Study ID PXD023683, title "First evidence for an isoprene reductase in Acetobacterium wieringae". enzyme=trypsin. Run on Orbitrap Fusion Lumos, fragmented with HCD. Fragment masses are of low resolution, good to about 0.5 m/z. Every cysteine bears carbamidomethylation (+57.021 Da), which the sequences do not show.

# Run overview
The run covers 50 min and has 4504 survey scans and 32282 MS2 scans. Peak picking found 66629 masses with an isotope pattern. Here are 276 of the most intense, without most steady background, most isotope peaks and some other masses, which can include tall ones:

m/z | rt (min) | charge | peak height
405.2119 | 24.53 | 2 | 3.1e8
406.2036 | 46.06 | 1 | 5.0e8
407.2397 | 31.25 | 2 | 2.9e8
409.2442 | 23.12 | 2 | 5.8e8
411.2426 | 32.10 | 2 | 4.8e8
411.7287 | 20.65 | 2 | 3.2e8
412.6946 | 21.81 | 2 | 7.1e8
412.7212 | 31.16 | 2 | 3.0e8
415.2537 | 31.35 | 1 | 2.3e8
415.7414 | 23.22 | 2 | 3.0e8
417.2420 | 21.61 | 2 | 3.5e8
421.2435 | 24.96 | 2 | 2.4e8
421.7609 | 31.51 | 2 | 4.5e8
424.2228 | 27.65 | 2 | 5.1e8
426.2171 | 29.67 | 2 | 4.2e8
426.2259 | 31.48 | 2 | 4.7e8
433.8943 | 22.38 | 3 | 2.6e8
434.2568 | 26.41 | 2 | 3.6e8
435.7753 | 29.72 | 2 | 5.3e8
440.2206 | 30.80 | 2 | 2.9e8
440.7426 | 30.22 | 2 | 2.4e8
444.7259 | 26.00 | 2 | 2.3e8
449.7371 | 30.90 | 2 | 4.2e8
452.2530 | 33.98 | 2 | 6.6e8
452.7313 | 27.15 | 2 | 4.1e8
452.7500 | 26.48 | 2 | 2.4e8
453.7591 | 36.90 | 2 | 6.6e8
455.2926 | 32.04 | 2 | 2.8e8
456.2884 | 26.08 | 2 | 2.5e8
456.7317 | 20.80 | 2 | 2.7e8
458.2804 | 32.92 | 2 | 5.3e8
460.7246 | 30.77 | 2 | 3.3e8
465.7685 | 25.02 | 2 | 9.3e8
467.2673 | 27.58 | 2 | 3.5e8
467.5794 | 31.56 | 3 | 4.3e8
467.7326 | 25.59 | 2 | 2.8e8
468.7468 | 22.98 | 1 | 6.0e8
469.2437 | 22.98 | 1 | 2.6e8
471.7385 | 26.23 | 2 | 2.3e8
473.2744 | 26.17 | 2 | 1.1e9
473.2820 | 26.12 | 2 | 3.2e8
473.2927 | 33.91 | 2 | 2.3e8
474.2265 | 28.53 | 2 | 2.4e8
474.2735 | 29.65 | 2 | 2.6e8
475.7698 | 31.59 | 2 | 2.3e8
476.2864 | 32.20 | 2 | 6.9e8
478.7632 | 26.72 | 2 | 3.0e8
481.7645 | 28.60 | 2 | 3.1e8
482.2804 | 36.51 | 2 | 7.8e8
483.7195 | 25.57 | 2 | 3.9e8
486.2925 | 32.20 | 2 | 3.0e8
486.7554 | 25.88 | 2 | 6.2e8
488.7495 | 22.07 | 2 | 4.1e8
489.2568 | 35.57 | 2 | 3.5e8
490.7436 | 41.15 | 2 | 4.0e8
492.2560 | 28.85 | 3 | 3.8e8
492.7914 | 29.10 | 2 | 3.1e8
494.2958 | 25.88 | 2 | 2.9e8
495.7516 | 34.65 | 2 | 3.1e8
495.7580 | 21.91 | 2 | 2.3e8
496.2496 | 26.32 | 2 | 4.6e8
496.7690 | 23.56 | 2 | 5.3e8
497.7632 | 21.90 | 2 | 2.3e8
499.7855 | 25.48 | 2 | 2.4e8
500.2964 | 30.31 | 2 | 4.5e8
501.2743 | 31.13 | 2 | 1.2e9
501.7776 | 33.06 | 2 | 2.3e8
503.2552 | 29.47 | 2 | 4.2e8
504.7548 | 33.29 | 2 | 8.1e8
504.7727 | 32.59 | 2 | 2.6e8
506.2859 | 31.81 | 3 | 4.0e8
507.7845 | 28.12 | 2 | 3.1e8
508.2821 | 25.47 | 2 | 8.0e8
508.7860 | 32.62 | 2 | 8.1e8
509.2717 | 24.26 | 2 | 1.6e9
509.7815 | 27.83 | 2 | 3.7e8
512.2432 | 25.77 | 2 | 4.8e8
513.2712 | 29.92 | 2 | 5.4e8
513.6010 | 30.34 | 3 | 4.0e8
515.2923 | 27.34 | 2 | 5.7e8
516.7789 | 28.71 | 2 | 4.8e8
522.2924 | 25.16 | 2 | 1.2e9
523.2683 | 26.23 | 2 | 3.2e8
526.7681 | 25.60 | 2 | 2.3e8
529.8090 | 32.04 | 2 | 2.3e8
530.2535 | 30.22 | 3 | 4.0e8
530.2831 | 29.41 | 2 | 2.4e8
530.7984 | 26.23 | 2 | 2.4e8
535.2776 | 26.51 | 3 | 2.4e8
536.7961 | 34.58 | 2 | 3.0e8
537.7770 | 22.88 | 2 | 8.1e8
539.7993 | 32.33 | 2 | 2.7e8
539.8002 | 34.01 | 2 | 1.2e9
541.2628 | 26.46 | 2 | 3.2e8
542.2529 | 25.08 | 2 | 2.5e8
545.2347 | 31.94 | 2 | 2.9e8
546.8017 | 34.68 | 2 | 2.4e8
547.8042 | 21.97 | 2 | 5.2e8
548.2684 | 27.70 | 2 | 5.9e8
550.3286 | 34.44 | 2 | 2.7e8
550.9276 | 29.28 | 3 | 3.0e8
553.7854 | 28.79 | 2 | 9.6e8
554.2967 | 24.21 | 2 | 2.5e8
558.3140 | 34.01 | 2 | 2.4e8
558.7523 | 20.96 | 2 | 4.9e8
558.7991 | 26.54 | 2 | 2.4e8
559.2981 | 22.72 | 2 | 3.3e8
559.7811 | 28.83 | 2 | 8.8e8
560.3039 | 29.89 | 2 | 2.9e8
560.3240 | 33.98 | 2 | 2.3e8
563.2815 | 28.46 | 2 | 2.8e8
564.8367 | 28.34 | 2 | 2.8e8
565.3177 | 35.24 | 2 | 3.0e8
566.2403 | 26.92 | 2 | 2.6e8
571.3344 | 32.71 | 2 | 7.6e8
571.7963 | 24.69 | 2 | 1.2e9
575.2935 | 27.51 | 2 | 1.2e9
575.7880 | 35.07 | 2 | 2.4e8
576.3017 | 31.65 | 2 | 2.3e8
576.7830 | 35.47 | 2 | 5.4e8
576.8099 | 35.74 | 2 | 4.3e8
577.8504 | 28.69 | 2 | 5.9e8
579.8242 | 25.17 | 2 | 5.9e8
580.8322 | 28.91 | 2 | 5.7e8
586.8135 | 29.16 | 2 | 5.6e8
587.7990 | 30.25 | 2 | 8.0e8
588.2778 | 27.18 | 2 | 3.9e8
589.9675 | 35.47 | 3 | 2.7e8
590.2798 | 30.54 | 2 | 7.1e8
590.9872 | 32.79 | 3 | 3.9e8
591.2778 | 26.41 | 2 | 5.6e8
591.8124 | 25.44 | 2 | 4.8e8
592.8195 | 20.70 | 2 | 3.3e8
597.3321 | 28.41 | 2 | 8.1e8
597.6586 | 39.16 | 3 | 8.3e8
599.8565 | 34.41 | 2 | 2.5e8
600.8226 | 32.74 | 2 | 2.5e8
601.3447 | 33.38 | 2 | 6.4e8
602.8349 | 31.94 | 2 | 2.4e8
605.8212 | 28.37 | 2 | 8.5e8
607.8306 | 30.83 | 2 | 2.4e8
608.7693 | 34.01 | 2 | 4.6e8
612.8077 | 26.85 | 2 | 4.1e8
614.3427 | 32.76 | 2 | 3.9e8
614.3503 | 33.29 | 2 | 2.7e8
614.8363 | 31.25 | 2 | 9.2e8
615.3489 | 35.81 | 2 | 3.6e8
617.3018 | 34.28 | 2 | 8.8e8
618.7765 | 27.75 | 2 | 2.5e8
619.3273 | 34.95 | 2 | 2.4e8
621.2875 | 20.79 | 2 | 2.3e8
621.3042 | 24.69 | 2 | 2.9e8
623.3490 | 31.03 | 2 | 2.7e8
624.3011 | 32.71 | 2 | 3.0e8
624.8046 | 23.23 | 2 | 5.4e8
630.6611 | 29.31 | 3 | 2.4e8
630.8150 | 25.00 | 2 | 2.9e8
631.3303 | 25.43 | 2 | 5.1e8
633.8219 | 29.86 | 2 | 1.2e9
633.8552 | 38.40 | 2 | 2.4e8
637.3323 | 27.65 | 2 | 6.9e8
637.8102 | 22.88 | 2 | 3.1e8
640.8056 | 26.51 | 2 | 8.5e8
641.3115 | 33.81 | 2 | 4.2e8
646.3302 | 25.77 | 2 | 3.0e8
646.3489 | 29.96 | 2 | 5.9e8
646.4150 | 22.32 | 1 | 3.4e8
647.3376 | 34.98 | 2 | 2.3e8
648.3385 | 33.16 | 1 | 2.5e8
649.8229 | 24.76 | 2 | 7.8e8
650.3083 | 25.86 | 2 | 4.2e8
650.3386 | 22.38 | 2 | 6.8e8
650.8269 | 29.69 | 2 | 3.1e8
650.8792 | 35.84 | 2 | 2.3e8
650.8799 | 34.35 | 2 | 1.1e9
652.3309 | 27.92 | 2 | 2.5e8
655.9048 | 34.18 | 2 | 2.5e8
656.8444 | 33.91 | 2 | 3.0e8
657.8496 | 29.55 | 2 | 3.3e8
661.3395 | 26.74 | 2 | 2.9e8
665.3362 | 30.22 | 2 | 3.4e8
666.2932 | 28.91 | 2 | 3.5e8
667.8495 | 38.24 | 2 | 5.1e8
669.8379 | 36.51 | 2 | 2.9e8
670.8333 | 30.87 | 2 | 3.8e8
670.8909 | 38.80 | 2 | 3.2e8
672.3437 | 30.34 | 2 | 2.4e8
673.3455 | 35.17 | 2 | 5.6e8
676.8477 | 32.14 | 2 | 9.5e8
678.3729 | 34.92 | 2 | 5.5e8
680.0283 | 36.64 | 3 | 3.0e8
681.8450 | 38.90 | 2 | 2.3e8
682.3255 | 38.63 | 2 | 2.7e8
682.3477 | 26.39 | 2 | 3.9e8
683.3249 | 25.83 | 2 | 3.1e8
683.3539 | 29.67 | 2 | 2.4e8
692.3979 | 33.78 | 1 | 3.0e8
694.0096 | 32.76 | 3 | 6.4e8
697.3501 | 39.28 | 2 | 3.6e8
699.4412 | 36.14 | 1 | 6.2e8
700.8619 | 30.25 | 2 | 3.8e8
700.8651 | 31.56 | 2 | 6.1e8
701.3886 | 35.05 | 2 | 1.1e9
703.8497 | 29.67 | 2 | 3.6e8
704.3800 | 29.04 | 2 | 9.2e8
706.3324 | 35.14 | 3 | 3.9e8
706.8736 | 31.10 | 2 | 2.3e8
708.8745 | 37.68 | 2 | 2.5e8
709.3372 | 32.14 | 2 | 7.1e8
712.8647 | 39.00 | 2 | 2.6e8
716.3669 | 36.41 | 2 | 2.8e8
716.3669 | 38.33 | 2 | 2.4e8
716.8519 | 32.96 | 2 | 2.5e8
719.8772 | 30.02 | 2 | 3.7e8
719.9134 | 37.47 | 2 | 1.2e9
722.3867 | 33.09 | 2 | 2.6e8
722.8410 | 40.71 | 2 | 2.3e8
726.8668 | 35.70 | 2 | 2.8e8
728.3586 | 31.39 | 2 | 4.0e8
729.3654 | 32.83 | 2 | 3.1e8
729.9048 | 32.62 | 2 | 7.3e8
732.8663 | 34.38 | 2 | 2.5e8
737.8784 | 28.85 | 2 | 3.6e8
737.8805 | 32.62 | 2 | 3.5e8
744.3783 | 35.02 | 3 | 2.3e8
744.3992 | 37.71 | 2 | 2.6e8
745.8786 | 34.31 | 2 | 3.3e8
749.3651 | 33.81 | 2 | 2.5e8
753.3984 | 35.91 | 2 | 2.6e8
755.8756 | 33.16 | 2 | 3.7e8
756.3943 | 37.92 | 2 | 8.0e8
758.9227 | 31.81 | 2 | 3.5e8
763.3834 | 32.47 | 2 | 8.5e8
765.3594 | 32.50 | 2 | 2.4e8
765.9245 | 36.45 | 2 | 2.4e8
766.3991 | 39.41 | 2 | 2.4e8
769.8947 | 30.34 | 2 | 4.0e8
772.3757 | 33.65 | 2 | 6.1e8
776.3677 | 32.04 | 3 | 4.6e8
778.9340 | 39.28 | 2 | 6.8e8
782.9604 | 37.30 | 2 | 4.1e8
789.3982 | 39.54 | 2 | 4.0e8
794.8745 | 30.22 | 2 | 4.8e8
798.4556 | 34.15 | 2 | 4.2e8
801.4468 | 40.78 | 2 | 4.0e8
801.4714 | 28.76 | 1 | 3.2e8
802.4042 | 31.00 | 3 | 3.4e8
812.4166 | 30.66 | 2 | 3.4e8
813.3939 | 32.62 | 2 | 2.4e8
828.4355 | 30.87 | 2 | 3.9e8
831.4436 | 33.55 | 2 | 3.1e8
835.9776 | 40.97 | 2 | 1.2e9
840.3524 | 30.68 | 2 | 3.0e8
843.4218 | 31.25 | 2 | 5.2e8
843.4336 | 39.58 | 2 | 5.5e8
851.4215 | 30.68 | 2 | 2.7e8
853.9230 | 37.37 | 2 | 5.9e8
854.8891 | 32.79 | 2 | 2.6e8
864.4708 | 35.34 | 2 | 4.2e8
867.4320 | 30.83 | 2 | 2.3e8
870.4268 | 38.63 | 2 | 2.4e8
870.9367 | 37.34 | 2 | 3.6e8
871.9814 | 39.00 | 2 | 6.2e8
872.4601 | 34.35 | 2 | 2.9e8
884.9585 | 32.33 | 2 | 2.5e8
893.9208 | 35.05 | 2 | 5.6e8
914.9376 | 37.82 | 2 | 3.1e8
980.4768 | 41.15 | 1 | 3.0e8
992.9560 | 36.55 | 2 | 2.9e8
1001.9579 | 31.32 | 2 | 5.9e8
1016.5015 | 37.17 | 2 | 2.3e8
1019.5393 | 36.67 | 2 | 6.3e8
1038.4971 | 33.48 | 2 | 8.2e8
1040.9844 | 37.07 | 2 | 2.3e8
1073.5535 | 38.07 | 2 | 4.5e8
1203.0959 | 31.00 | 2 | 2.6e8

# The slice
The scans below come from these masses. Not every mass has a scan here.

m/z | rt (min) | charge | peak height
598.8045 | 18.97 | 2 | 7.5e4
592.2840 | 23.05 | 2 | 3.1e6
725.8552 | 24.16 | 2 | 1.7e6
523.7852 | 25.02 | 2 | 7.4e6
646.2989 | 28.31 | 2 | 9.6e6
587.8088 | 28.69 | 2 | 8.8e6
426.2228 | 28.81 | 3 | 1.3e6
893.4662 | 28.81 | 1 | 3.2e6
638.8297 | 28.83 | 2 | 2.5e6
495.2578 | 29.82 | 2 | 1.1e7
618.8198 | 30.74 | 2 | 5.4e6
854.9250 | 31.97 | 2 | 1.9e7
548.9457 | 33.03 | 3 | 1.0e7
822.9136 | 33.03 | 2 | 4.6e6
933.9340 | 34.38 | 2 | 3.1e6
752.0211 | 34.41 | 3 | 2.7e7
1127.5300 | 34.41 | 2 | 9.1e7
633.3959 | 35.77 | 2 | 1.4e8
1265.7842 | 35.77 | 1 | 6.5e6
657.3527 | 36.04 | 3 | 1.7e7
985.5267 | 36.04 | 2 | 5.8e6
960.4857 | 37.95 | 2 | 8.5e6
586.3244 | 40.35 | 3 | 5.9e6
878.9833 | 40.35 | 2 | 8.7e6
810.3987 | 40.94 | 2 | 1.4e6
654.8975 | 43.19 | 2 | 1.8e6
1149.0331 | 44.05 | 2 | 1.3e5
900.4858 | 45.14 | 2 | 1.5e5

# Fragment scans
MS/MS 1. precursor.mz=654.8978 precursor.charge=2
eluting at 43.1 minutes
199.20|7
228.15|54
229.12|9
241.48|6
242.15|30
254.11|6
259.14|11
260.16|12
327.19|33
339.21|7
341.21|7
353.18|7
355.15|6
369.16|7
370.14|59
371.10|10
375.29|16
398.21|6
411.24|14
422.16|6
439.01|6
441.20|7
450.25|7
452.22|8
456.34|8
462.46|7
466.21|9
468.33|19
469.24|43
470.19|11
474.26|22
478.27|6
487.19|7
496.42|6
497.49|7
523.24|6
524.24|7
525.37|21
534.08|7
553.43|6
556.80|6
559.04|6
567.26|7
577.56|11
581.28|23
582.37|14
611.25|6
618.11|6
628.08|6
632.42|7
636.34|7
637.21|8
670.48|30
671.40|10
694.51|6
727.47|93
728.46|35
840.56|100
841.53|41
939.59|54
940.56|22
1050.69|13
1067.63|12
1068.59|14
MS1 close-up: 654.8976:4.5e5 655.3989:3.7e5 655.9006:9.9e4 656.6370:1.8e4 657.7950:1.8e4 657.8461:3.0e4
Identified fragments: 242.15: b2 | 260.16: y2 | 353.18: b3-NH3 | 370.14: b3 | 371.10: b3 isotope | 375.29: y3 | 441.20: a4 | 452.22: b4-NH3 | 456.34: y4-H2O | 469.24: b4 | 470.19: b4 isotope | 474.26: y4 | 525.37: y10-H2O++ | 582.37: b5 | 670.48: y6 | 671.40: y6 isotope | 727.47: y7 | 728.46: y7 isotope | 840.56: y8 | 841.53: y8 isotope | 939.59: y9 | 940.56: y9 isotope | 1050.69: y10-NH3 | 1067.63: y10
Proposed peptide: (carb)-VVQVIGPVVDIK
Confidence: 0.80
Close rivals: other 0.20

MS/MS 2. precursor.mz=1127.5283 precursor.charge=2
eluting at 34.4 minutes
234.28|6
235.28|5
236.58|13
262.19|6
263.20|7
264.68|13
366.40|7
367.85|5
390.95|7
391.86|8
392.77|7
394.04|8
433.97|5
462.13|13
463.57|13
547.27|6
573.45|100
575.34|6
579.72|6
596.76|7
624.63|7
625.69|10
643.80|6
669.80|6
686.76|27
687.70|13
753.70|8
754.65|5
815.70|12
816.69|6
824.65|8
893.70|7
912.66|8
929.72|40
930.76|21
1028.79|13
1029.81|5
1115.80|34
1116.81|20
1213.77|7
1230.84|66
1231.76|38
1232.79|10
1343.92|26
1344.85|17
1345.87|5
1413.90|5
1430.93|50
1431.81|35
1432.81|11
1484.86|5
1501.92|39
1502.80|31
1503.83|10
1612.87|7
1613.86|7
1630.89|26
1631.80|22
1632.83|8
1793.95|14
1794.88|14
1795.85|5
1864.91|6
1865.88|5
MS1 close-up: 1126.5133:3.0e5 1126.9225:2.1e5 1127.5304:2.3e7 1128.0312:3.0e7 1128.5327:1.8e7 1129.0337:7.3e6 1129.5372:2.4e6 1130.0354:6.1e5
Identified fragments: 624.63: b5 | 686.76: y7 | 687.70: y7 isotope | 753.70: b6 | 815.70: y8 | 816.69: y8 isotope | 824.65: b7 | 893.70: b8-H2O | 912.66: y9-NH3 | 929.72: y9 | 930.76: y9 isotope | 1028.79: y10 | 1029.81: y10 isotope | 1115.80: y11 | 1116.81: y11 isotope | 1213.77: y12-NH3 | 1230.84: y12 | 1231.76: y12 isotope | 1343.92: y13 | 1344.85: y13 isotope | 1413.90: y14-NH3 | 1430.93: y14 | 1431.81: y14 isotope | 1484.86: y15-NH3 | 1501.92: y15 | 1502.80: y15 isotope | 1612.87: y16-H2O | 1613.86: y16-H2O isotope | 1630.89: y16 | 1631.80: y16 isotope | 1793.95: y17 | 1794.88: y17 isotope
Proposed peptide: FLEAYEASIDSVNENPAEGAK
Confidence: 0.99

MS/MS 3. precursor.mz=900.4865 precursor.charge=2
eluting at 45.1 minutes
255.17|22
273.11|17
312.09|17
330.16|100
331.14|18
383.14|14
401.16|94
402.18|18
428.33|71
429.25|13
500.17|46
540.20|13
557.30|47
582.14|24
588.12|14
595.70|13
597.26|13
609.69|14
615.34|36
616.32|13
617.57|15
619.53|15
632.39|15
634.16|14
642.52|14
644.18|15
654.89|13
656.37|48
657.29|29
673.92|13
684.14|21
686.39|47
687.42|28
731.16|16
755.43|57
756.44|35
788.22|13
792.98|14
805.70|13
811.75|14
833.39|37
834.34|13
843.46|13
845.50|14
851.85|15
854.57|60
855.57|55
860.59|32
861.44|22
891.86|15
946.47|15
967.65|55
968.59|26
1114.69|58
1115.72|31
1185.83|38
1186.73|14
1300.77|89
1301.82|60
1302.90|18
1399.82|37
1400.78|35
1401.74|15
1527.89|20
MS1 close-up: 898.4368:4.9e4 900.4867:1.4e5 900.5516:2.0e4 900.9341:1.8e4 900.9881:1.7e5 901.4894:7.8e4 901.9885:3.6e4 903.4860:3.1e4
Identified fragments: 255.17: b3-H2O | 273.11: b3 | 312.09: b4-H2O | 330.16: b4 | 383.14: b5-H2O | 401.16: b5 | 402.18: b5 isotope | 428.33: y4 | 429.25: y4 isotope | 500.17: b6 | 557.30: y5 | 597.26: b7-H2O | 615.34: b7 | 616.32: b7 isotope | 656.37: y6 | 686.39: b8 | 755.43: y7 | 756.44: y7 isotope | 833.39: b9 | 834.34: b9 isotope | 854.57: y8 | 946.47: b10 | 967.65: y9 | 968.59: y9 isotope | 1114.69: y10 | 1115.72: y10 isotope | 1185.83: y11 | 1186.73: y11 isotope | 1300.77: y12 | 1301.82: y12 isotope | 1399.82: y13 | 1400.78: y13 isotope | 1527.89: y15
Proposed peptide: (carb)-GTAGAVDAFIVVVEPGVR
Confidence: 0.90

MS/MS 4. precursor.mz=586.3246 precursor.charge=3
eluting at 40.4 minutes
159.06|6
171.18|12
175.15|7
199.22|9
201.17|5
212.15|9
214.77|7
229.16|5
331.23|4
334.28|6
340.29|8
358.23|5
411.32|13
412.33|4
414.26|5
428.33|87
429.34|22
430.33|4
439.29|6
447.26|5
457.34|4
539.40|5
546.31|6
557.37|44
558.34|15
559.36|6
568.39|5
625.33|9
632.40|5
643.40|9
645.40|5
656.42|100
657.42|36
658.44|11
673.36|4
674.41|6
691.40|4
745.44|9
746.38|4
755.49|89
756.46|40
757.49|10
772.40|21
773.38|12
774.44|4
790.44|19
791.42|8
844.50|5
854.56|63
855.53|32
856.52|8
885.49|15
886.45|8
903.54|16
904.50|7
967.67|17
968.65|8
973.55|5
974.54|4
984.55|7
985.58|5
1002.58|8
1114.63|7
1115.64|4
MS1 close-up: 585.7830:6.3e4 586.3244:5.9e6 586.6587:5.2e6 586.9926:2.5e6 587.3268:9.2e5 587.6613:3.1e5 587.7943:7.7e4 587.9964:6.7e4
Compared with scan 3, the neutral mass is about 43.01 Da lighter. The peaks in common include scan 3's y4, y5, y6, y7, y8, y9 and y10. Shifted by that mass: scan 3's b5 to 358.23, b6 to 457.34, b8 to 643.40, b9 to 790.44, b10 to 903.54.
Identified fragments: 159.06: b2 | 175.15: y1 | 212.15: b3-H2O | 214.77: y4++ | 331.23: y3 | 340.29: b5-H2O | 358.23: b5 | 411.32: y4-NH3 | 412.33: y4-NH3 isotope | 428.33: y4 | 439.29: b6-H2O | 457.34: b6 | 539.40: y5-H2O | 557.37: y5 | 558.34: y5 isotope | 625.33: b8-H2O | 643.40: b8 | 656.42: y6 | 657.42: y6 isotope | 755.49: y7 | 756.46: y7 isotope | 772.40: b9-H2O | 773.38: b9-H2O isotope | 790.44: b9 | 791.42: b9 isotope | 854.56: y8 | 855.53: y8 isotope | 885.49: b10-H2O | 886.45: b10-H2O isotope | 903.54: b10 | 904.50: b10 isotope | 967.67: y9 | 968.65: y9 isotope | 984.55: b11-H2O | 985.58: b11-H2O isotope | 1002.58: b11 | 1114.63: y10 | 1115.64: y10 isotope
Proposed peptide: GTAGAVDAFIVVVEPGVR
Confidence: 0.99

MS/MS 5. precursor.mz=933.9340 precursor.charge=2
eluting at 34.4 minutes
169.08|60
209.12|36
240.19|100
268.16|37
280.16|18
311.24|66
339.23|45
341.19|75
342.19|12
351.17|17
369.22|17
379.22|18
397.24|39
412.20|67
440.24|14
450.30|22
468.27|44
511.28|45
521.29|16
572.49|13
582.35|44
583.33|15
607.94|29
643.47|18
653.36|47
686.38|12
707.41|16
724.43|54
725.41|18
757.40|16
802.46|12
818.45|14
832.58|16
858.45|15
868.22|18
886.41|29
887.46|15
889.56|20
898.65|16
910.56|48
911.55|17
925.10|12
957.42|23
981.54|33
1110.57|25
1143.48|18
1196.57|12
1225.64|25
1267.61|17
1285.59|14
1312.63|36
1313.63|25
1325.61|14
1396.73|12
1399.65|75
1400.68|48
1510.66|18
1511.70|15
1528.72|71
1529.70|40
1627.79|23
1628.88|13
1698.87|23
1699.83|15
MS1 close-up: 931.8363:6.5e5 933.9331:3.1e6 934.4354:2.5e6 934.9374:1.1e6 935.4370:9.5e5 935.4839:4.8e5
Identified fragments: 169.08: b2 | 240.19: b3 | 311.24: a4 | 339.23: b4 | 341.19: y3 | 412.20: y4 | 440.24: a5 | 450.30: b5-H2O | 468.27: b5 | 511.28: y5 | 582.35: y6 | 583.33: y6 isotope | 653.36: y7 | 707.41: y8-NH3 | 724.43: y8 | 725.41: y8 isotope | 757.40: b8 | 832.58: b17++ | 858.45: a9 | 886.41: b9 | 887.46: b9 isotope | 889.56: y18-H2O++ | 898.65: y18++ | 910.56: y9 | 911.55: y9 isotope | 925.10: p-H2O++ | 957.42: b10 | 981.54: y10 | 1110.57: y11 | 1143.48: b11 | 1196.57: b12-H2O | 1225.64: y12 | 1267.61: b13-H2O | 1285.59: b13 | 1312.63: y13 | 1313.63: y13 isotope | 1399.65: y14 | 1400.68: y14 isotope | 1510.66: y15-H2O | 1528.72: y15 | 1529.70: y15 isotope | 1627.79: y16 | 1628.88: y16 isotope | 1698.87: y17 | 1699.83: y17 isotope
Proposed peptide: APAVESSDEAWAAAVAHAN
Confidence: 0.99

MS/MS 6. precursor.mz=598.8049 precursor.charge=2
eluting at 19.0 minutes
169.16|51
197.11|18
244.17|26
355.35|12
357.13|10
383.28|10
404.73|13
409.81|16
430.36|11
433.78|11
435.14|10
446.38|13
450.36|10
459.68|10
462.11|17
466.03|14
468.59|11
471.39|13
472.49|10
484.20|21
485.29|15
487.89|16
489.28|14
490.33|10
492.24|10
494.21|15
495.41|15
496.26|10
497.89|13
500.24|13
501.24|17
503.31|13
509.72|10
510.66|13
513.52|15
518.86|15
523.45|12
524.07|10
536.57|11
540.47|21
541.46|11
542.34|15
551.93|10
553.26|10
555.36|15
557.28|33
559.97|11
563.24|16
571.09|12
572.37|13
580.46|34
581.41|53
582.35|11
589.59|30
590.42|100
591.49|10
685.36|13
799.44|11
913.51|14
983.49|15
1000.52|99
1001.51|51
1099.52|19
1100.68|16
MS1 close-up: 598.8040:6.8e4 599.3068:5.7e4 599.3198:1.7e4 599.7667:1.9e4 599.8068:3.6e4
Identified fragments: 169.16: a2 | 197.11: b2 | 244.17: y2 | 494.21: b5-H2O | 500.24: y4 | 557.28: y5 | 589.59: p-H2O++ | 685.36: y6 | 799.44: y7 | 913.51: y8 | 983.49: y9-NH3 | 1000.52: y9 | 1001.51: y9 isotope | 1099.52: y10 | 1100.68: y10 isotope
Proposed peptide: PVSNNQGQQPK
Confidence: 0.99

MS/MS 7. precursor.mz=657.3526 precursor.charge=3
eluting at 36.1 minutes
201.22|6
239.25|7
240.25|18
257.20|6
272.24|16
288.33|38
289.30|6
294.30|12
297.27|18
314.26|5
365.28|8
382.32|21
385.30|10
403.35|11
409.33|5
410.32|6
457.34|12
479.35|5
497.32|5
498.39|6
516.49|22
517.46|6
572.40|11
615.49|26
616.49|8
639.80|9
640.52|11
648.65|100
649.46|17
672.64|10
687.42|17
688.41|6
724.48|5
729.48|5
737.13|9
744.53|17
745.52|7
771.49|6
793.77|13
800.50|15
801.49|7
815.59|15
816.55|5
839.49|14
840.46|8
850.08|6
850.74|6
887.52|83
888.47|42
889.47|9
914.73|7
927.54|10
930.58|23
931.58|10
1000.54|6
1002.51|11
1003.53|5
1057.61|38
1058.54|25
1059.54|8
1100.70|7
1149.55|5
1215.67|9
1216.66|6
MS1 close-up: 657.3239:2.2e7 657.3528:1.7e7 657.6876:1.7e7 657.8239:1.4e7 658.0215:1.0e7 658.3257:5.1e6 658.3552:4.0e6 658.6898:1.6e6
Identified fragments: 272.24: b3 | 288.33: y2 | 385.30: b4 | 403.35: y3 | 516.49: y4 | 517.46: y4 isotope | 615.49: y5 | 616.49: y5 isotope | 672.64: y12++ | 737.13: y13++ | 744.53: y6 | 745.52: y6 isotope | 793.77: y14++ | 815.59: y7 | 816.55: y7 isotope | 850.08: y15++ | 914.73: y16++ | 927.54: b9 | 930.58: y8 | 931.58: y8 isotope | 1100.70: y10 | 1215.67: y11 | 1216.66: y11 isotope
Proposed peptide: AAELLEKDGIDAEVIDLR
Confidence: 0.99

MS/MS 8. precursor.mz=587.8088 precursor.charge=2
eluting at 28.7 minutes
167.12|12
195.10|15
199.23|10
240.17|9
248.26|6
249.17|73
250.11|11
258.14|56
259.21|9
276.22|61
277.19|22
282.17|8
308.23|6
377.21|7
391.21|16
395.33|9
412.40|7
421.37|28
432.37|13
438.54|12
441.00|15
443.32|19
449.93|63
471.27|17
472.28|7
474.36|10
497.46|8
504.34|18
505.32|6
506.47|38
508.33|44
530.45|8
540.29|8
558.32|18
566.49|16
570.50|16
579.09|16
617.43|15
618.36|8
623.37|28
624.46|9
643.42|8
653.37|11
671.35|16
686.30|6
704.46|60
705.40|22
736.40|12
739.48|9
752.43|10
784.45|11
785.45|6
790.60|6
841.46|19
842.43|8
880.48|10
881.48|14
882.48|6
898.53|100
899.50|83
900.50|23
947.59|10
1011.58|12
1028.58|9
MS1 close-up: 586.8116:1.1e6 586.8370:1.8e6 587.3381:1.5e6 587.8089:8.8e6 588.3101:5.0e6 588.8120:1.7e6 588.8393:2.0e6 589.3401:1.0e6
Identified fragments: 249.17: a2 | 258.14: y2-H2O | 276.22: y2 | 277.19: b2 | 391.21: y3 | 412.40: y7-H2O++ | 421.37: y7++ | 443.32: a4 | 449.93: y8++ | 471.27: b4 | 472.28: b4 isotope | 497.46: y9-H2O++ | 504.34: y4 | 505.32: y4 isotope | 506.47: y9++ | 540.29: b5-H2O | 558.32: b5 | 579.09: p-H2O++ | 617.43: y5 | 618.36: y5 isotope | 643.42: a6 | 653.37: b6-H2O | 671.35: b6 | 686.30: y6-H2O | 704.46: y6 | 705.40: y6 isotope | 784.45: b7 | 785.45: b7 isotope | 841.46: y7 | 842.43: y7 isotope | 880.48: y8-H2O | 881.48: b8-H2O or y8-NH3 | 898.53: y8 | 1011.58: y9 | 1028.58: b9
Proposed peptide: YLGHSILDEK
Confidence: 0.99

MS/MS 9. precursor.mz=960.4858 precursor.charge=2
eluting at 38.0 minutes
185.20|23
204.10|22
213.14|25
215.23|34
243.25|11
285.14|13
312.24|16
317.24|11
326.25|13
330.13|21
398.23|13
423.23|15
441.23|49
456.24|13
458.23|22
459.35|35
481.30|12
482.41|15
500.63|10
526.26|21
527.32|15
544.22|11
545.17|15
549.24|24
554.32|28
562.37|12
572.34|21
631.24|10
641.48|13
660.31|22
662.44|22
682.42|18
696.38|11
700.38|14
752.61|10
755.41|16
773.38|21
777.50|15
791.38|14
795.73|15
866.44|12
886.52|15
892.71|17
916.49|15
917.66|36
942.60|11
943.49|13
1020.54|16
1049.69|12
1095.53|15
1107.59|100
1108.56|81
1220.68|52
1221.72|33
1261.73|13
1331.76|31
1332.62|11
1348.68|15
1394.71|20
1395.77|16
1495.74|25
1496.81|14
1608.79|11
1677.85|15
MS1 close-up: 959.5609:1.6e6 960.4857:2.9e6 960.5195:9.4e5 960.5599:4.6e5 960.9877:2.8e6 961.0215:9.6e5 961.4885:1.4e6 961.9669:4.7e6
Identified fragments: 204.10: y2 | 215.23: a2 | 243.25: b2 | 312.24: b3-H2O | 317.24: y3 | 330.13: b3 | 441.23: b4-H2O | 459.35: b4 | 544.22: a5 | 549.24: y5 | 554.32: b5-H2O or y10++ | 572.34: b5 | 662.44: y6 | 682.42: b6-H2O | 700.38: b6 | 777.50: y7 | 892.71: y8 | 1020.54: y9 | 1107.59: y10 | 1108.56: y10 isotope | 1220.68: y11 | 1221.72: y11 isotope | 1331.76: y12-NH3 | 1332.62: y12-NH3 isotope | 1348.68: y12 | 1677.85: y15
Proposed peptide: ELSELQISQDDLTMIGK
Confidence: 0.99

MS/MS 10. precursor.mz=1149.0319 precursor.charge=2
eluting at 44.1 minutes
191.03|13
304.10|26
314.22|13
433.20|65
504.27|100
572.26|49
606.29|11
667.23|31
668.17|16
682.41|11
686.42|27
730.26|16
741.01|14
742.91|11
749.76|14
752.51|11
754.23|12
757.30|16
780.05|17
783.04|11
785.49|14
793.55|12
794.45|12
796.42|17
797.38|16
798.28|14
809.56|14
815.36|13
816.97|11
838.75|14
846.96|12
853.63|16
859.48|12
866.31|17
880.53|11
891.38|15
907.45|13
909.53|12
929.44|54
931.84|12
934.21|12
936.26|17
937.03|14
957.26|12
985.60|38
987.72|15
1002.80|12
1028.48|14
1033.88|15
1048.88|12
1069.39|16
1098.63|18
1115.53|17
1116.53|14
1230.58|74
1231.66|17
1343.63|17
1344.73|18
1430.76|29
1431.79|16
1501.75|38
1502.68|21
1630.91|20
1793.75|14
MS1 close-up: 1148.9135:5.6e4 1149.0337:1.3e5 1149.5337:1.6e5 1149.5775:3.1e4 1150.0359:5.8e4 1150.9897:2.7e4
Compared with scan 2, the neutral mass is about 43.01 Da heavier. Recurring here: scan 2's y10, y11, y12, y13, y14, y15, y16 and y17. Moved by the same mass: scan 2's b5 to 667.23, b6 to 796.42.
Identified fragments: 191.03: b1 | 304.10: b2 | 433.20: b3 | 504.27: b4 | 572.26: y6 | 667.23: b5 | 668.17: b5 isotope | 686.42: y7 | 796.42: b6 | 815.36: y8 | 929.44: y9 | 1028.48: y10 | 1115.53: y11 | 1116.53: y11 isotope | 1230.58: y12 | 1231.66: y12 isotope | 1343.63: y13 | 1430.76: y14 | 1431.79: y14 isotope | 1501.75: y15 | 1502.68: y15 isotope | 1630.91: y16 | 1793.75: y17
Proposed peptide: (carb)-FLEAYEASIDSVNENPAEGAK
Confidence: 0.90

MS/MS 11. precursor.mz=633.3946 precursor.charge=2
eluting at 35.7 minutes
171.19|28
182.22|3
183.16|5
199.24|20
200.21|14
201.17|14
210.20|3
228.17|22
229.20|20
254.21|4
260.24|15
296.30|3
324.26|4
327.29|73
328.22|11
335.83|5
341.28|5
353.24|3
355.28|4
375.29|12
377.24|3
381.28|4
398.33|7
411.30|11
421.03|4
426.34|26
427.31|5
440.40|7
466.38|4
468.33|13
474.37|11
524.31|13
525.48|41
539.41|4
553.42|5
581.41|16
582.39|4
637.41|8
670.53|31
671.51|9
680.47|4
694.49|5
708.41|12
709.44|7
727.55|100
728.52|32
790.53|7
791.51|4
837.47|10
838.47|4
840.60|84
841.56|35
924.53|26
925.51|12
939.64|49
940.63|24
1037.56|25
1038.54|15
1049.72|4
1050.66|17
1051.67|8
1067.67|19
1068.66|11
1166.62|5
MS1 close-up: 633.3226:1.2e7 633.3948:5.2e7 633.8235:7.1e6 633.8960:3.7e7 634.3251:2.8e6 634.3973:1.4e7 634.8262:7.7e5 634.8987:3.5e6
Identified fragments: 171.19: a2 | 182.22: b2-NH3 | 199.24: b2 | 260.24: y2 | 327.29: b3 | 335.83: y6++ | 355.28: y7-H2O++ | 375.29: y3 | 398.33: a4 | 421.03: y8++ | 426.34: b4 | 427.31: b4 isotope | 474.37: y4 | 525.48: y10-H2O++ | 539.41: b5 | 670.53: y6 | 671.51: y6 isotope | 727.55: y7 | 728.52: y7 isotope | 840.60: y8 | 841.56: y8 isotope | 939.64: y9 | 940.63: y9 isotope | 1049.72: y10-H2O | 1050.66: y10-NH3 | 1051.67: y10-NH3 isotope | 1067.67: y10 | 1068.66: y10 isotope
Proposed peptide: VVQVIGPVVDIK
Confidence: 0.99

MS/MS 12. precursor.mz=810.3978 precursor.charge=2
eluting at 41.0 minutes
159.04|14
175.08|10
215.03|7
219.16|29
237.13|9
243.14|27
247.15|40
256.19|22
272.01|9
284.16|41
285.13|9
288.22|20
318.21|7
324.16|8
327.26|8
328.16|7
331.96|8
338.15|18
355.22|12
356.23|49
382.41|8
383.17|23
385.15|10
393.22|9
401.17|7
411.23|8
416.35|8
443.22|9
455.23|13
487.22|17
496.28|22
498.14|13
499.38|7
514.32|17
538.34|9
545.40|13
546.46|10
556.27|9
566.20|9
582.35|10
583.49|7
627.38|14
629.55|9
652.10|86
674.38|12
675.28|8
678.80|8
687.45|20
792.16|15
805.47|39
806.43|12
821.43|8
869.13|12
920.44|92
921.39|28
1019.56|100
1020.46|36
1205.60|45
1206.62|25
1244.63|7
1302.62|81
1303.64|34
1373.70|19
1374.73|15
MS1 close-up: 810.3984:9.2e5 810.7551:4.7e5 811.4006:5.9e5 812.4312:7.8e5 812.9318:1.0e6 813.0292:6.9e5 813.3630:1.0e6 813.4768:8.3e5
Identified fragments: 159.04: imm. W | 175.08: y1 | 219.16: a2 | 247.15: b2 | 288.22: y2 | 318.21: b3 | 416.35: y3 | 545.40: y4 | 652.10: y10++ | 674.38: y5 | 687.45: y11++ | 805.47: y6 | 806.43: y6 isotope | 920.44: y7 | 921.39: y7 isotope | 1019.56: y8 | 1020.46: y8 isotope | 1205.60: y9 | 1206.62: y9 isotope | 1302.62: y10 | 1303.64: y10 isotope | 1373.70: y11 | 1374.73: y11 isotope
Proposed peptide: VFAPWVDMEEQLR
Confidence: 0.99

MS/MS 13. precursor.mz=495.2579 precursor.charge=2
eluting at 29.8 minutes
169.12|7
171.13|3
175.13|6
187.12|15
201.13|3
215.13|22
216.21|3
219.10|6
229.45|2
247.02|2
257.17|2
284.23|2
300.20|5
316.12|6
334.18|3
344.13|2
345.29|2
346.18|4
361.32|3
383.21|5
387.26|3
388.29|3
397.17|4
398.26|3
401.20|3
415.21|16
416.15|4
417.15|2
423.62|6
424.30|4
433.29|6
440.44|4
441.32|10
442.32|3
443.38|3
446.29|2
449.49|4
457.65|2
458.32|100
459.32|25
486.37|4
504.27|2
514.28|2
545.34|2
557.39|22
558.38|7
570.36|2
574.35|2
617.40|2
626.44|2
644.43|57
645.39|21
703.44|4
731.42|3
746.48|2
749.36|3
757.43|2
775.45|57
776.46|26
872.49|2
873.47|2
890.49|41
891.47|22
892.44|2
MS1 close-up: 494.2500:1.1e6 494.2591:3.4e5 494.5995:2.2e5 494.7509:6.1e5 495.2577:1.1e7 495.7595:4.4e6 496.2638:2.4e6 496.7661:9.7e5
Identified fragments: 175.13: y1 | 187.12: a2 | 215.13: b2 | 346.18: b3 | 361.32: y3 | 388.29: y7++ | 415.21: b4-H2O | 416.15: b4-H2O isotope | 433.29: b4 | 441.32: y4-NH3 | 442.32: y4-NH3 isotope | 458.32: y4 | 459.32: y4 isotope | 514.28: b5-H2O | 557.39: y5 | 558.38: y5 isotope | 626.44: y6-H2O | 644.43: y6 | 645.39: y6 isotope | 757.43: y7-H2O | 775.45: y7 | 776.46: y7 isotope | 872.49: y8-H2O | 890.49: y8 | 891.47: y8 isotope
Proposed peptide: VDMSVPSVR
Confidence: 0.99

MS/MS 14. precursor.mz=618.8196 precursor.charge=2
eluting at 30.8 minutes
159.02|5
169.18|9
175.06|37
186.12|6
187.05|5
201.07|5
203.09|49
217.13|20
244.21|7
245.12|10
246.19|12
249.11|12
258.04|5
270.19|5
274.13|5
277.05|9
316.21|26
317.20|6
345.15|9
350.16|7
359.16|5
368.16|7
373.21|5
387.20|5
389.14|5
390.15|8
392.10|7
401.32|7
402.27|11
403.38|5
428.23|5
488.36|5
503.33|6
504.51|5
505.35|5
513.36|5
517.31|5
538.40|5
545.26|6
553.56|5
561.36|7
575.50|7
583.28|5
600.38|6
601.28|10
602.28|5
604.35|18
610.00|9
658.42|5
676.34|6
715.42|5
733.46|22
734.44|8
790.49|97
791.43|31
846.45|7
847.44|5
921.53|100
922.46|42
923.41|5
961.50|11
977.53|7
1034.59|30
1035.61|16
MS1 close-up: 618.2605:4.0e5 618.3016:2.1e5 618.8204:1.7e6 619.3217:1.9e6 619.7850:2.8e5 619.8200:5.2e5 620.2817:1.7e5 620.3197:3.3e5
Identified fragments: 175.06: a2 | 203.09: b2 | 246.19: y2 | 316.21: b3 | 345.15: y3 | 402.27: y4 | 503.33: y5 | 604.35: y6 | 610.00: p-H2O++ | 715.42: y7-H2O | 733.46: y7 | 790.49: y8 | 791.43: y8 isotope | 921.53: y9 | 922.46: y9 isotope | 1034.59: y10 | 1035.61: y10 isotope
Proposed peptide: AMIMGETTGVVK
Confidence: 0.99

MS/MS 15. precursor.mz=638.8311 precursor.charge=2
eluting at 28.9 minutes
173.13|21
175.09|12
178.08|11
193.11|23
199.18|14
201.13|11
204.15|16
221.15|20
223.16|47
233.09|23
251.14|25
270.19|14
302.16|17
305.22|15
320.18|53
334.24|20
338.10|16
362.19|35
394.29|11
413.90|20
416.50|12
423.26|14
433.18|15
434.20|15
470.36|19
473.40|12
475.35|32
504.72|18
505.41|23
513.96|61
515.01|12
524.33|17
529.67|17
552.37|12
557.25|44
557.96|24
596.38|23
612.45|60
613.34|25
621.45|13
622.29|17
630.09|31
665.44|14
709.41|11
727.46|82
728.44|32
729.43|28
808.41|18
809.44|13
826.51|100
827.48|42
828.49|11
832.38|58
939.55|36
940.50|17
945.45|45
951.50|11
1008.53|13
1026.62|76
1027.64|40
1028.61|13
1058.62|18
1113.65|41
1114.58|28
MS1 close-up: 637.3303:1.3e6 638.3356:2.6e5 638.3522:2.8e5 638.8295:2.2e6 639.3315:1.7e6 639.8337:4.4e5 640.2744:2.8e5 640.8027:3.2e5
Identified fragments: 204.15: y2 | 223.16: a2 | 233.09: b2-H2O | 251.14: b2 | 305.22: y3 | 320.18: b3-H2O | 338.10: b3 | 362.19: y4 | 413.90: y8++ | 423.26: a4 | 433.18: b4-H2O | 470.36: y9++ | 475.35: y5 | 513.96: y10++ | 612.45: y6 | 613.34: y6 isotope | 630.09: p-H2O++ | 665.44: b6 | 709.41: y7-H2O | 727.46: y7 | 728.44: y7 isotope | 826.51: y8 | 827.48: y8 isotope | 939.55: y9 | 940.50: y9 isotope | 1026.62: y10 | 1027.64: y10 isotope | 1113.65: y11 | 1114.58: y11 isotope
Proposed peptide: YSSLVDHLGTGK
Confidence: 0.99

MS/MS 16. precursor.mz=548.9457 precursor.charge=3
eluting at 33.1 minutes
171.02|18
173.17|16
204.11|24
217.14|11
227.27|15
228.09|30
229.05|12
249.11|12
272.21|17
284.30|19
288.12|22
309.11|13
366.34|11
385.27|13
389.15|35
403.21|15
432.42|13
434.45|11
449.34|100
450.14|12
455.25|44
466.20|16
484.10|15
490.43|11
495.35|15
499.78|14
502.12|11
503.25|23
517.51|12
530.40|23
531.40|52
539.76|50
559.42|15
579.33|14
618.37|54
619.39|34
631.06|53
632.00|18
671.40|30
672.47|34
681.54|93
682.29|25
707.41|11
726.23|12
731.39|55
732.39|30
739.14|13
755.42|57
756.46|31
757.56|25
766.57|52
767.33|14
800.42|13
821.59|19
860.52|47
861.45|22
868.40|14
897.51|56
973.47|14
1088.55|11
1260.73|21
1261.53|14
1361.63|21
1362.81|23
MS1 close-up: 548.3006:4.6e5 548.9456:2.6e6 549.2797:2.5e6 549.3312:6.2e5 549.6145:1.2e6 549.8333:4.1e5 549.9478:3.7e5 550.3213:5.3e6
Identified fragments: 228.09: y4++ | 284.30: b3 or y2 | 366.34: y6++ | 385.27: b4 | 455.25: y4 | 618.37: y5 | 631.06: y11++ | 672.47: b7 or b13-H2O++ | 681.54: y12++ or b13++ | 731.39: y6 | 732.39: y6 isotope | 766.57: y14++ | 860.52: y7 | 861.45: y7 isotope | 973.47: y8 | 1088.55: y9 | 1260.73: y11 | 1261.53: y11 isotope | 1361.63: y12 or b13
Proposed peptide: LGITGDDLELYGNHK
Confidence: 0.99

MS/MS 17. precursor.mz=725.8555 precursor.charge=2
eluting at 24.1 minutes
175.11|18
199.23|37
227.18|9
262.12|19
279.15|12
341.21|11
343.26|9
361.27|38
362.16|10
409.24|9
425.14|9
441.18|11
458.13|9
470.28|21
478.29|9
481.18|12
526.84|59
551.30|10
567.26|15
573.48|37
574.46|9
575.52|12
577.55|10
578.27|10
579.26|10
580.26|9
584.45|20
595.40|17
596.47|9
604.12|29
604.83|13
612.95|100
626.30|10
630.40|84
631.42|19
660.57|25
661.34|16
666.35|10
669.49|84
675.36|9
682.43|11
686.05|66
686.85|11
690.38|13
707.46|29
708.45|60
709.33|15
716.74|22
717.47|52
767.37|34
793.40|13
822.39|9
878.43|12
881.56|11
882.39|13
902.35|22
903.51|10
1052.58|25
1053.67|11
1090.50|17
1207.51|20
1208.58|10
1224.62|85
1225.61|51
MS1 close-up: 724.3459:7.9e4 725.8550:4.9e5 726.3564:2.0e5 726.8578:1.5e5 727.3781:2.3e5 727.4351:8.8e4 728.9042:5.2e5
Identified fragments: -
Proposed peptide: unassigned

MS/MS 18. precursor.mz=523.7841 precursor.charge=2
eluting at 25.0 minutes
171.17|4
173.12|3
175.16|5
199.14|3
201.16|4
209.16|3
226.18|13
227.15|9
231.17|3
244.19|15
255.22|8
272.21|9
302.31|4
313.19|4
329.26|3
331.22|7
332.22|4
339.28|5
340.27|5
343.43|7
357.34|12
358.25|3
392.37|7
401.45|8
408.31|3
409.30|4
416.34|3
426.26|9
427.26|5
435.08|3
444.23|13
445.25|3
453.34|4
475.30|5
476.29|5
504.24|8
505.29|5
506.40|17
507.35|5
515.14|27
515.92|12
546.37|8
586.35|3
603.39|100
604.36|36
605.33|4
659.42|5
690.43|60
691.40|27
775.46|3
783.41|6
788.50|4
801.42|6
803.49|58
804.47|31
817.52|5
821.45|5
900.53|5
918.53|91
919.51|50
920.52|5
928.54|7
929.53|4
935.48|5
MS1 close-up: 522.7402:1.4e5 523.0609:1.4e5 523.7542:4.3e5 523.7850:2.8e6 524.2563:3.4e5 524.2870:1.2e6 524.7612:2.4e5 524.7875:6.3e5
Identified fragments: 175.16: y1 | 226.18: b2-H2O | 244.19: b2 | 255.22: y2-NH3 | 272.21: y2 | 329.26: a3 | 339.28: b3-H2O | 357.34: b3 | 358.25: b3 isotope | 416.34: a4 | 426.26: b4-H2O | 444.23: b4 | 445.25: b4 isotope | 506.40: y4 | 507.35: y4 isotope | 515.14: p-H2O++ | 586.35: y5-NH3 | 603.39: y5 | 604.36: y5 isotope | 690.43: y6 | 691.40: y6 isotope | 775.46: b7 | 803.49: y7 | 804.47: y7 isotope | 900.53: y8-H2O | 918.53: y8 | 919.51: y8 isotope
Proposed peptide: KDLSPYAPR
Confidence: 0.99

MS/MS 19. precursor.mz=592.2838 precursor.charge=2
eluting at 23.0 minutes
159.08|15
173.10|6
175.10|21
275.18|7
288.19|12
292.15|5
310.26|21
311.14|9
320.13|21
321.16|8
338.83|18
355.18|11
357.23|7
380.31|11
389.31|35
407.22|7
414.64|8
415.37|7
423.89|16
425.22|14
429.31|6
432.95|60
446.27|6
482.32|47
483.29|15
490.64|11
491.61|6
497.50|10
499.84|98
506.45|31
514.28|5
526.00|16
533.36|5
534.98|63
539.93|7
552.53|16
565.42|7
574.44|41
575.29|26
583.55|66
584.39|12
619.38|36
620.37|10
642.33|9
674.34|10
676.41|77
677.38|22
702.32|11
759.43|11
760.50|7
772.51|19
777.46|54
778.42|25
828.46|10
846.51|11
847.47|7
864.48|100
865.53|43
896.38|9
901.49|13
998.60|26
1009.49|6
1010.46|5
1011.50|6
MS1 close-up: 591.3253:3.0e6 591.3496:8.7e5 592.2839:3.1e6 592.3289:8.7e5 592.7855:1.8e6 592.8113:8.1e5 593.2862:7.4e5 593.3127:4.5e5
Identified fragments: 173.10: b2 | 175.10: y1 | 288.19: y2 | 292.15: a3 | 310.26: y5++ | 320.13: b3 | 338.83: y6++ | 380.31: b8++ or y7-H2O++ | 389.31: y7++ | 407.22: b4 | 423.89: y8-H2O++ | 425.22: y3 | 432.95: y8++ | 482.32: y4 | 483.29: y4 isotope | 506.45: y9++ | 526.00: y10-H2O++ | 534.98: y10++ | 565.42: b6 | 583.55: p-H2O++ | 619.38: y5 | 620.37: y5 isotope | 674.34: a7 | 676.41: y6 | 677.38: y6 isotope | 702.32: b7 | 759.43: b8 or y7-H2O | 777.46: y7 | 778.42: y7 isotope | 846.51: y8-H2O | 864.48: y8 | 865.53: y8 isotope | 896.38: b9 | 1009.49: b10 | 1011.50: y9
Proposed peptide: DGFSTGHGHLR
Confidence: 0.99

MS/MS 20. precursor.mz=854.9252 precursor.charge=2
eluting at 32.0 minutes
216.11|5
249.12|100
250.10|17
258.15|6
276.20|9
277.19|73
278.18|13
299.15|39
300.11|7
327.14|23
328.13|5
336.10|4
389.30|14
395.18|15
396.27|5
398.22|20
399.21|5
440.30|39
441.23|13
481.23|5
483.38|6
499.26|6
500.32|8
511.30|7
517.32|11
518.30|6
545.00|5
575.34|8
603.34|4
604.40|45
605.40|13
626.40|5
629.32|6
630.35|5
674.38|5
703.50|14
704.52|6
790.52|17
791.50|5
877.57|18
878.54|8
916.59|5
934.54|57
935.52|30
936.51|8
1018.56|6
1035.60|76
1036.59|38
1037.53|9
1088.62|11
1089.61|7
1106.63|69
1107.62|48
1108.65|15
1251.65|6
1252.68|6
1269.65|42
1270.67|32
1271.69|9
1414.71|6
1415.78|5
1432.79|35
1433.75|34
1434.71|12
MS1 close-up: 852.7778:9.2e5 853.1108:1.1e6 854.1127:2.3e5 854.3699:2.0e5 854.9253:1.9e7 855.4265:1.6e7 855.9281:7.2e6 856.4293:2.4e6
Identified fragments: 249.12: a2 | 258.15: y2-H2O | 276.20: y2 | 277.19: b2 | 389.30: y3 | 440.30: b3 | 441.23: b3 isotope | 499.26: y4-H2O | 500.32: y4-NH3 | 517.32: y4 | 575.34: a4 | 603.34: b4 | 604.40: y5 | 605.40: y5 isotope | 626.40: y12-H2O++ | 674.38: b5 | 703.50: y6 | 704.52: y6 isotope | 790.52: y7 | 791.50: y7 isotope | 877.57: y8 | 878.54: y8 isotope | 916.59: y9-H2O | 934.54: y9 | 935.52: y9 isotope | 1018.56: y10-NH3 | 1035.60: y10 | 1036.59: y10 isotope | 1088.62: y11-H2O | 1106.63: y11 | 1107.62: y11 isotope | 1251.65: y12-H2O | 1252.68: y12-NH3 | 1269.65: y12 | 1270.67: y12 isotope | 1414.71: y13-H2O | 1432.79: y13
Proposed peptide: YIYYATGSSVSQLEK
Confidence: 0.99

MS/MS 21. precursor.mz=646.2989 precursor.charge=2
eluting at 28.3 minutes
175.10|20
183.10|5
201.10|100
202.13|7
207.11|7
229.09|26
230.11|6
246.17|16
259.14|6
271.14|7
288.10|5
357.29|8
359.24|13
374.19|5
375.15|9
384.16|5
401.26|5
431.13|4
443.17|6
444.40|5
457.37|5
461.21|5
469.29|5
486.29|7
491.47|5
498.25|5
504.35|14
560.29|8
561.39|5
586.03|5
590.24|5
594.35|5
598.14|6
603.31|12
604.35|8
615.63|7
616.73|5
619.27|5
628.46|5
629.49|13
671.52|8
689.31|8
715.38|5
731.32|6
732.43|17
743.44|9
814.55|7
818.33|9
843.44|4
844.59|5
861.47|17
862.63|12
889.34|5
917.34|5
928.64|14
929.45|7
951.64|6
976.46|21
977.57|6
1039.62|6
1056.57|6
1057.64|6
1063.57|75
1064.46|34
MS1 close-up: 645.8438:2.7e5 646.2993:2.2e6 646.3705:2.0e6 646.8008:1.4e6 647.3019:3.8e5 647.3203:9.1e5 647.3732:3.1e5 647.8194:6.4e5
Identified fragments: 201.10: a2 | 229.09: b2 | 246.17: y2 | 288.10: a3 | 357.29: y3-H2O | 375.15: y3 | 431.13: b4 | 486.29: y4-H2O | 504.35: y4 | 560.29: b5 | 603.31: y5 | 689.31: b6 | 715.38: y6-NH3 | 732.43: y6 | 843.44: y7-H2O | 861.47: y7 | 862.63: y7 isotope | 917.34: b8 | 976.46: y8 | 977.57: y8 isotope | 1063.57: y9 | 1064.46: y9 isotope
Proposed peptide: DLSDEEVEEVK
Confidence: 0.99

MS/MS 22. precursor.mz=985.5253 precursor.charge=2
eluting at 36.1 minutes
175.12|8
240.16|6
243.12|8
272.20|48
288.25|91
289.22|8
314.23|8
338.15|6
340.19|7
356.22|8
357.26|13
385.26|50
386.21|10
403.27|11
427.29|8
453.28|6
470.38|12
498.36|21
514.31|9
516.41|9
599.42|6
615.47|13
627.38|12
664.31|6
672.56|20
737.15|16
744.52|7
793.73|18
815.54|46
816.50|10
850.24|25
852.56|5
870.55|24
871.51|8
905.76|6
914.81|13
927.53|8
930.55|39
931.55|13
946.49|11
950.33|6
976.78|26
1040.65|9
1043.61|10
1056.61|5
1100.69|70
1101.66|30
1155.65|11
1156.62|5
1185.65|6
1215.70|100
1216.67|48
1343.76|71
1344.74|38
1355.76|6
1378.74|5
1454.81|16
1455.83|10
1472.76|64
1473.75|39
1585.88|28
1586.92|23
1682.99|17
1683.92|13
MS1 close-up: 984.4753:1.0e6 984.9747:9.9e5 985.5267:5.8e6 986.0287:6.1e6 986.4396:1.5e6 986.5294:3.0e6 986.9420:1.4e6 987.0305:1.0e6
The same neutral mass as scan 7, in a different charge state and at about the same time. The peaks in common include that scan's y8, y10, y11, y12++, y13++, y14++, y15++ and y16++.
Identified fragments: 175.12: y1 | 272.20: b3 | 288.25: y2 | 357.26: a4 | 385.26: b4 | 386.21: b4 isotope | 403.27: y3 | 470.38: a5 | 498.36: b5 | 516.41: y4 | 599.42: a6 | 615.47: y5 | 627.38: b6 | 672.56: y12++ | 737.15: y13++ | 744.52: y6 | 793.73: y14++ | 815.54: y7 | 816.50: y7 isotope | 850.24: y15++ | 852.56: b8-H2O | 870.55: b8 | 871.51: b8 isotope | 905.76: y16-H2O++ | 914.81: y16++ | 927.53: b9 | 930.55: y8 | 931.55: y8 isotope | 950.33: y17++ | 976.78: p-H2O++ | 1040.65: b10 | 1043.61: y9 | 1100.69: y10 | 1101.66: y10 isotope | 1155.65: b11 | 1156.62: b11 isotope | 1215.70: y11 | 1216.67: y11 isotope | 1343.76: y12 | 1344.74: y12 isotope | 1355.76: b13 | 1454.81: b14 | 1472.76: y13 | 1473.75: y13 isotope | 1585.88: y14 | 1586.92: y14 isotope | 1682.99: b16 | 1683.92: b16 isotope
Proposed peptide: AAELLEKDGIDAEVIDLR
Confidence: 0.99

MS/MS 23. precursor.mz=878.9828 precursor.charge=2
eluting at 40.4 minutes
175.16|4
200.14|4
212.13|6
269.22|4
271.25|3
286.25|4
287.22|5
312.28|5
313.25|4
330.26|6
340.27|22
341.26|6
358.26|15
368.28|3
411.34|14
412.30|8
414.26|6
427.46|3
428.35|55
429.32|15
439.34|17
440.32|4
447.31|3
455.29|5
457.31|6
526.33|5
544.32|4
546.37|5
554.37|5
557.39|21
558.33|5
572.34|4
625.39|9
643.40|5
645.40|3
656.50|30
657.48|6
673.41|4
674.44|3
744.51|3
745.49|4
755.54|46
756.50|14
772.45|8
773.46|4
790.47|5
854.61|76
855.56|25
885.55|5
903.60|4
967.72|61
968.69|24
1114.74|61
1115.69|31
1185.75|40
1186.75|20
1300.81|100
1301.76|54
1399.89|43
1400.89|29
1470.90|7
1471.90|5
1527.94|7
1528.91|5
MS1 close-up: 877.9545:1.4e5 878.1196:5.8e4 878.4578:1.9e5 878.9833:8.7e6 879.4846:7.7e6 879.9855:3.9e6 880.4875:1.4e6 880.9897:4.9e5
The same neutral mass as scan 4, at another charge and at about the same time. The peaks in common include that scan's y1, y4, y5, y6, y7, y8, y9 and y10.
Identified fragments: 175.16: y1 | 212.13: b3-H2O | 269.22: b4-H2O | 287.22: b4 | 330.26: a5 | 340.27: b5-H2O | 358.26: b5 | 411.34: y4-NH3 | 428.35: y4 | 439.34: b6-H2O | 457.31: b6 | 544.32: a7 | 554.37: b7-H2O | 557.39: y5 | 558.33: y5 isotope | 572.34: b7 | 625.39: b8-H2O | 643.40: b8 | 656.50: y6 | 657.48: y6 isotope | 755.54: y7 | 756.50: y7 isotope | 772.45: b9-H2O | 790.47: b9 | 854.61: y8 | 855.56: y8 isotope | 885.55: b10-H2O | 903.60: b10 | 967.72: y9 | 968.69: y9 isotope | 1114.74: y10 | 1115.69: y10 isotope | 1185.75: y11 | 1186.75: y11 isotope | 1300.81: y12 | 1301.76: y12 isotope | 1399.89: y13 | 1400.89: y13 isotope | 1470.90: y14 | 1471.90: y14 isotope | 1527.94: y15 | 1528.91: y15 isotope
Proposed peptide: GTAGAVDAFIVVVEPGVR
Confidence: 0.99

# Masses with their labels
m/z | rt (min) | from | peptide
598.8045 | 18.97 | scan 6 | PVSNNQGQQPK
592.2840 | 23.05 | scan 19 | DGFSTGHGHLR
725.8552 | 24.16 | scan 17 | unlabelled
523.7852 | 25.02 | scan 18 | KDLSPYAPR
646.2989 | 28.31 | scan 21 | DLSDEEVEEVK
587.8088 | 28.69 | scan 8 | YLGHSILDEK
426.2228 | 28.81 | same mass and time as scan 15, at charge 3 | YSSLVDHLGTGK
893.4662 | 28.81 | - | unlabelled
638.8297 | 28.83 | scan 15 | YSSLVDHLGTGK
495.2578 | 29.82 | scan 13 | VDMSVPSVR
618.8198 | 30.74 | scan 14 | AMIMGETTGVVK
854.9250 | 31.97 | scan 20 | YIYYATGSSVSQLEK
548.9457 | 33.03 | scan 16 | LGITGDDLELYGNHK
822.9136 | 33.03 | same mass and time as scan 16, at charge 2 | LGITGDDLELYGNHK
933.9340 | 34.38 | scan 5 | APAVESSDEAWAAAVAHAN
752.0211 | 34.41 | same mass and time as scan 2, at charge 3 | FLEAYEASIDSVNENPAEGAK
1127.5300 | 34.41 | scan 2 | FLEAYEASIDSVNENPAEGAK
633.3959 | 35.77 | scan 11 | VVQVIGPVVDIK
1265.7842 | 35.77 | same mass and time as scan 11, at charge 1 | VVQVIGPVVDIK
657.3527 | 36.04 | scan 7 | AAELLEKDGIDAEVIDLR
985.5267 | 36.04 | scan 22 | AAELLEKDGIDAEVIDLR
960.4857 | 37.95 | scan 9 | ELSELQISQDDLTMIGK
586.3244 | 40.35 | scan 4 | GTAGAVDAFIVVVEPGVR
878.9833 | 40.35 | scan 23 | GTAGAVDAFIVVVEPGVR
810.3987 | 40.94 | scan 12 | VFAPWVDMEEQLR
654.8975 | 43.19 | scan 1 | (carb)-VVQVIGPVVDIK (uncertain)
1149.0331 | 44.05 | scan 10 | (carb)-FLEAYEASIDSVNENPAEGAK
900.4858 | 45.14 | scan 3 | (carb)-GTAGAVDAFIVVVEPGVR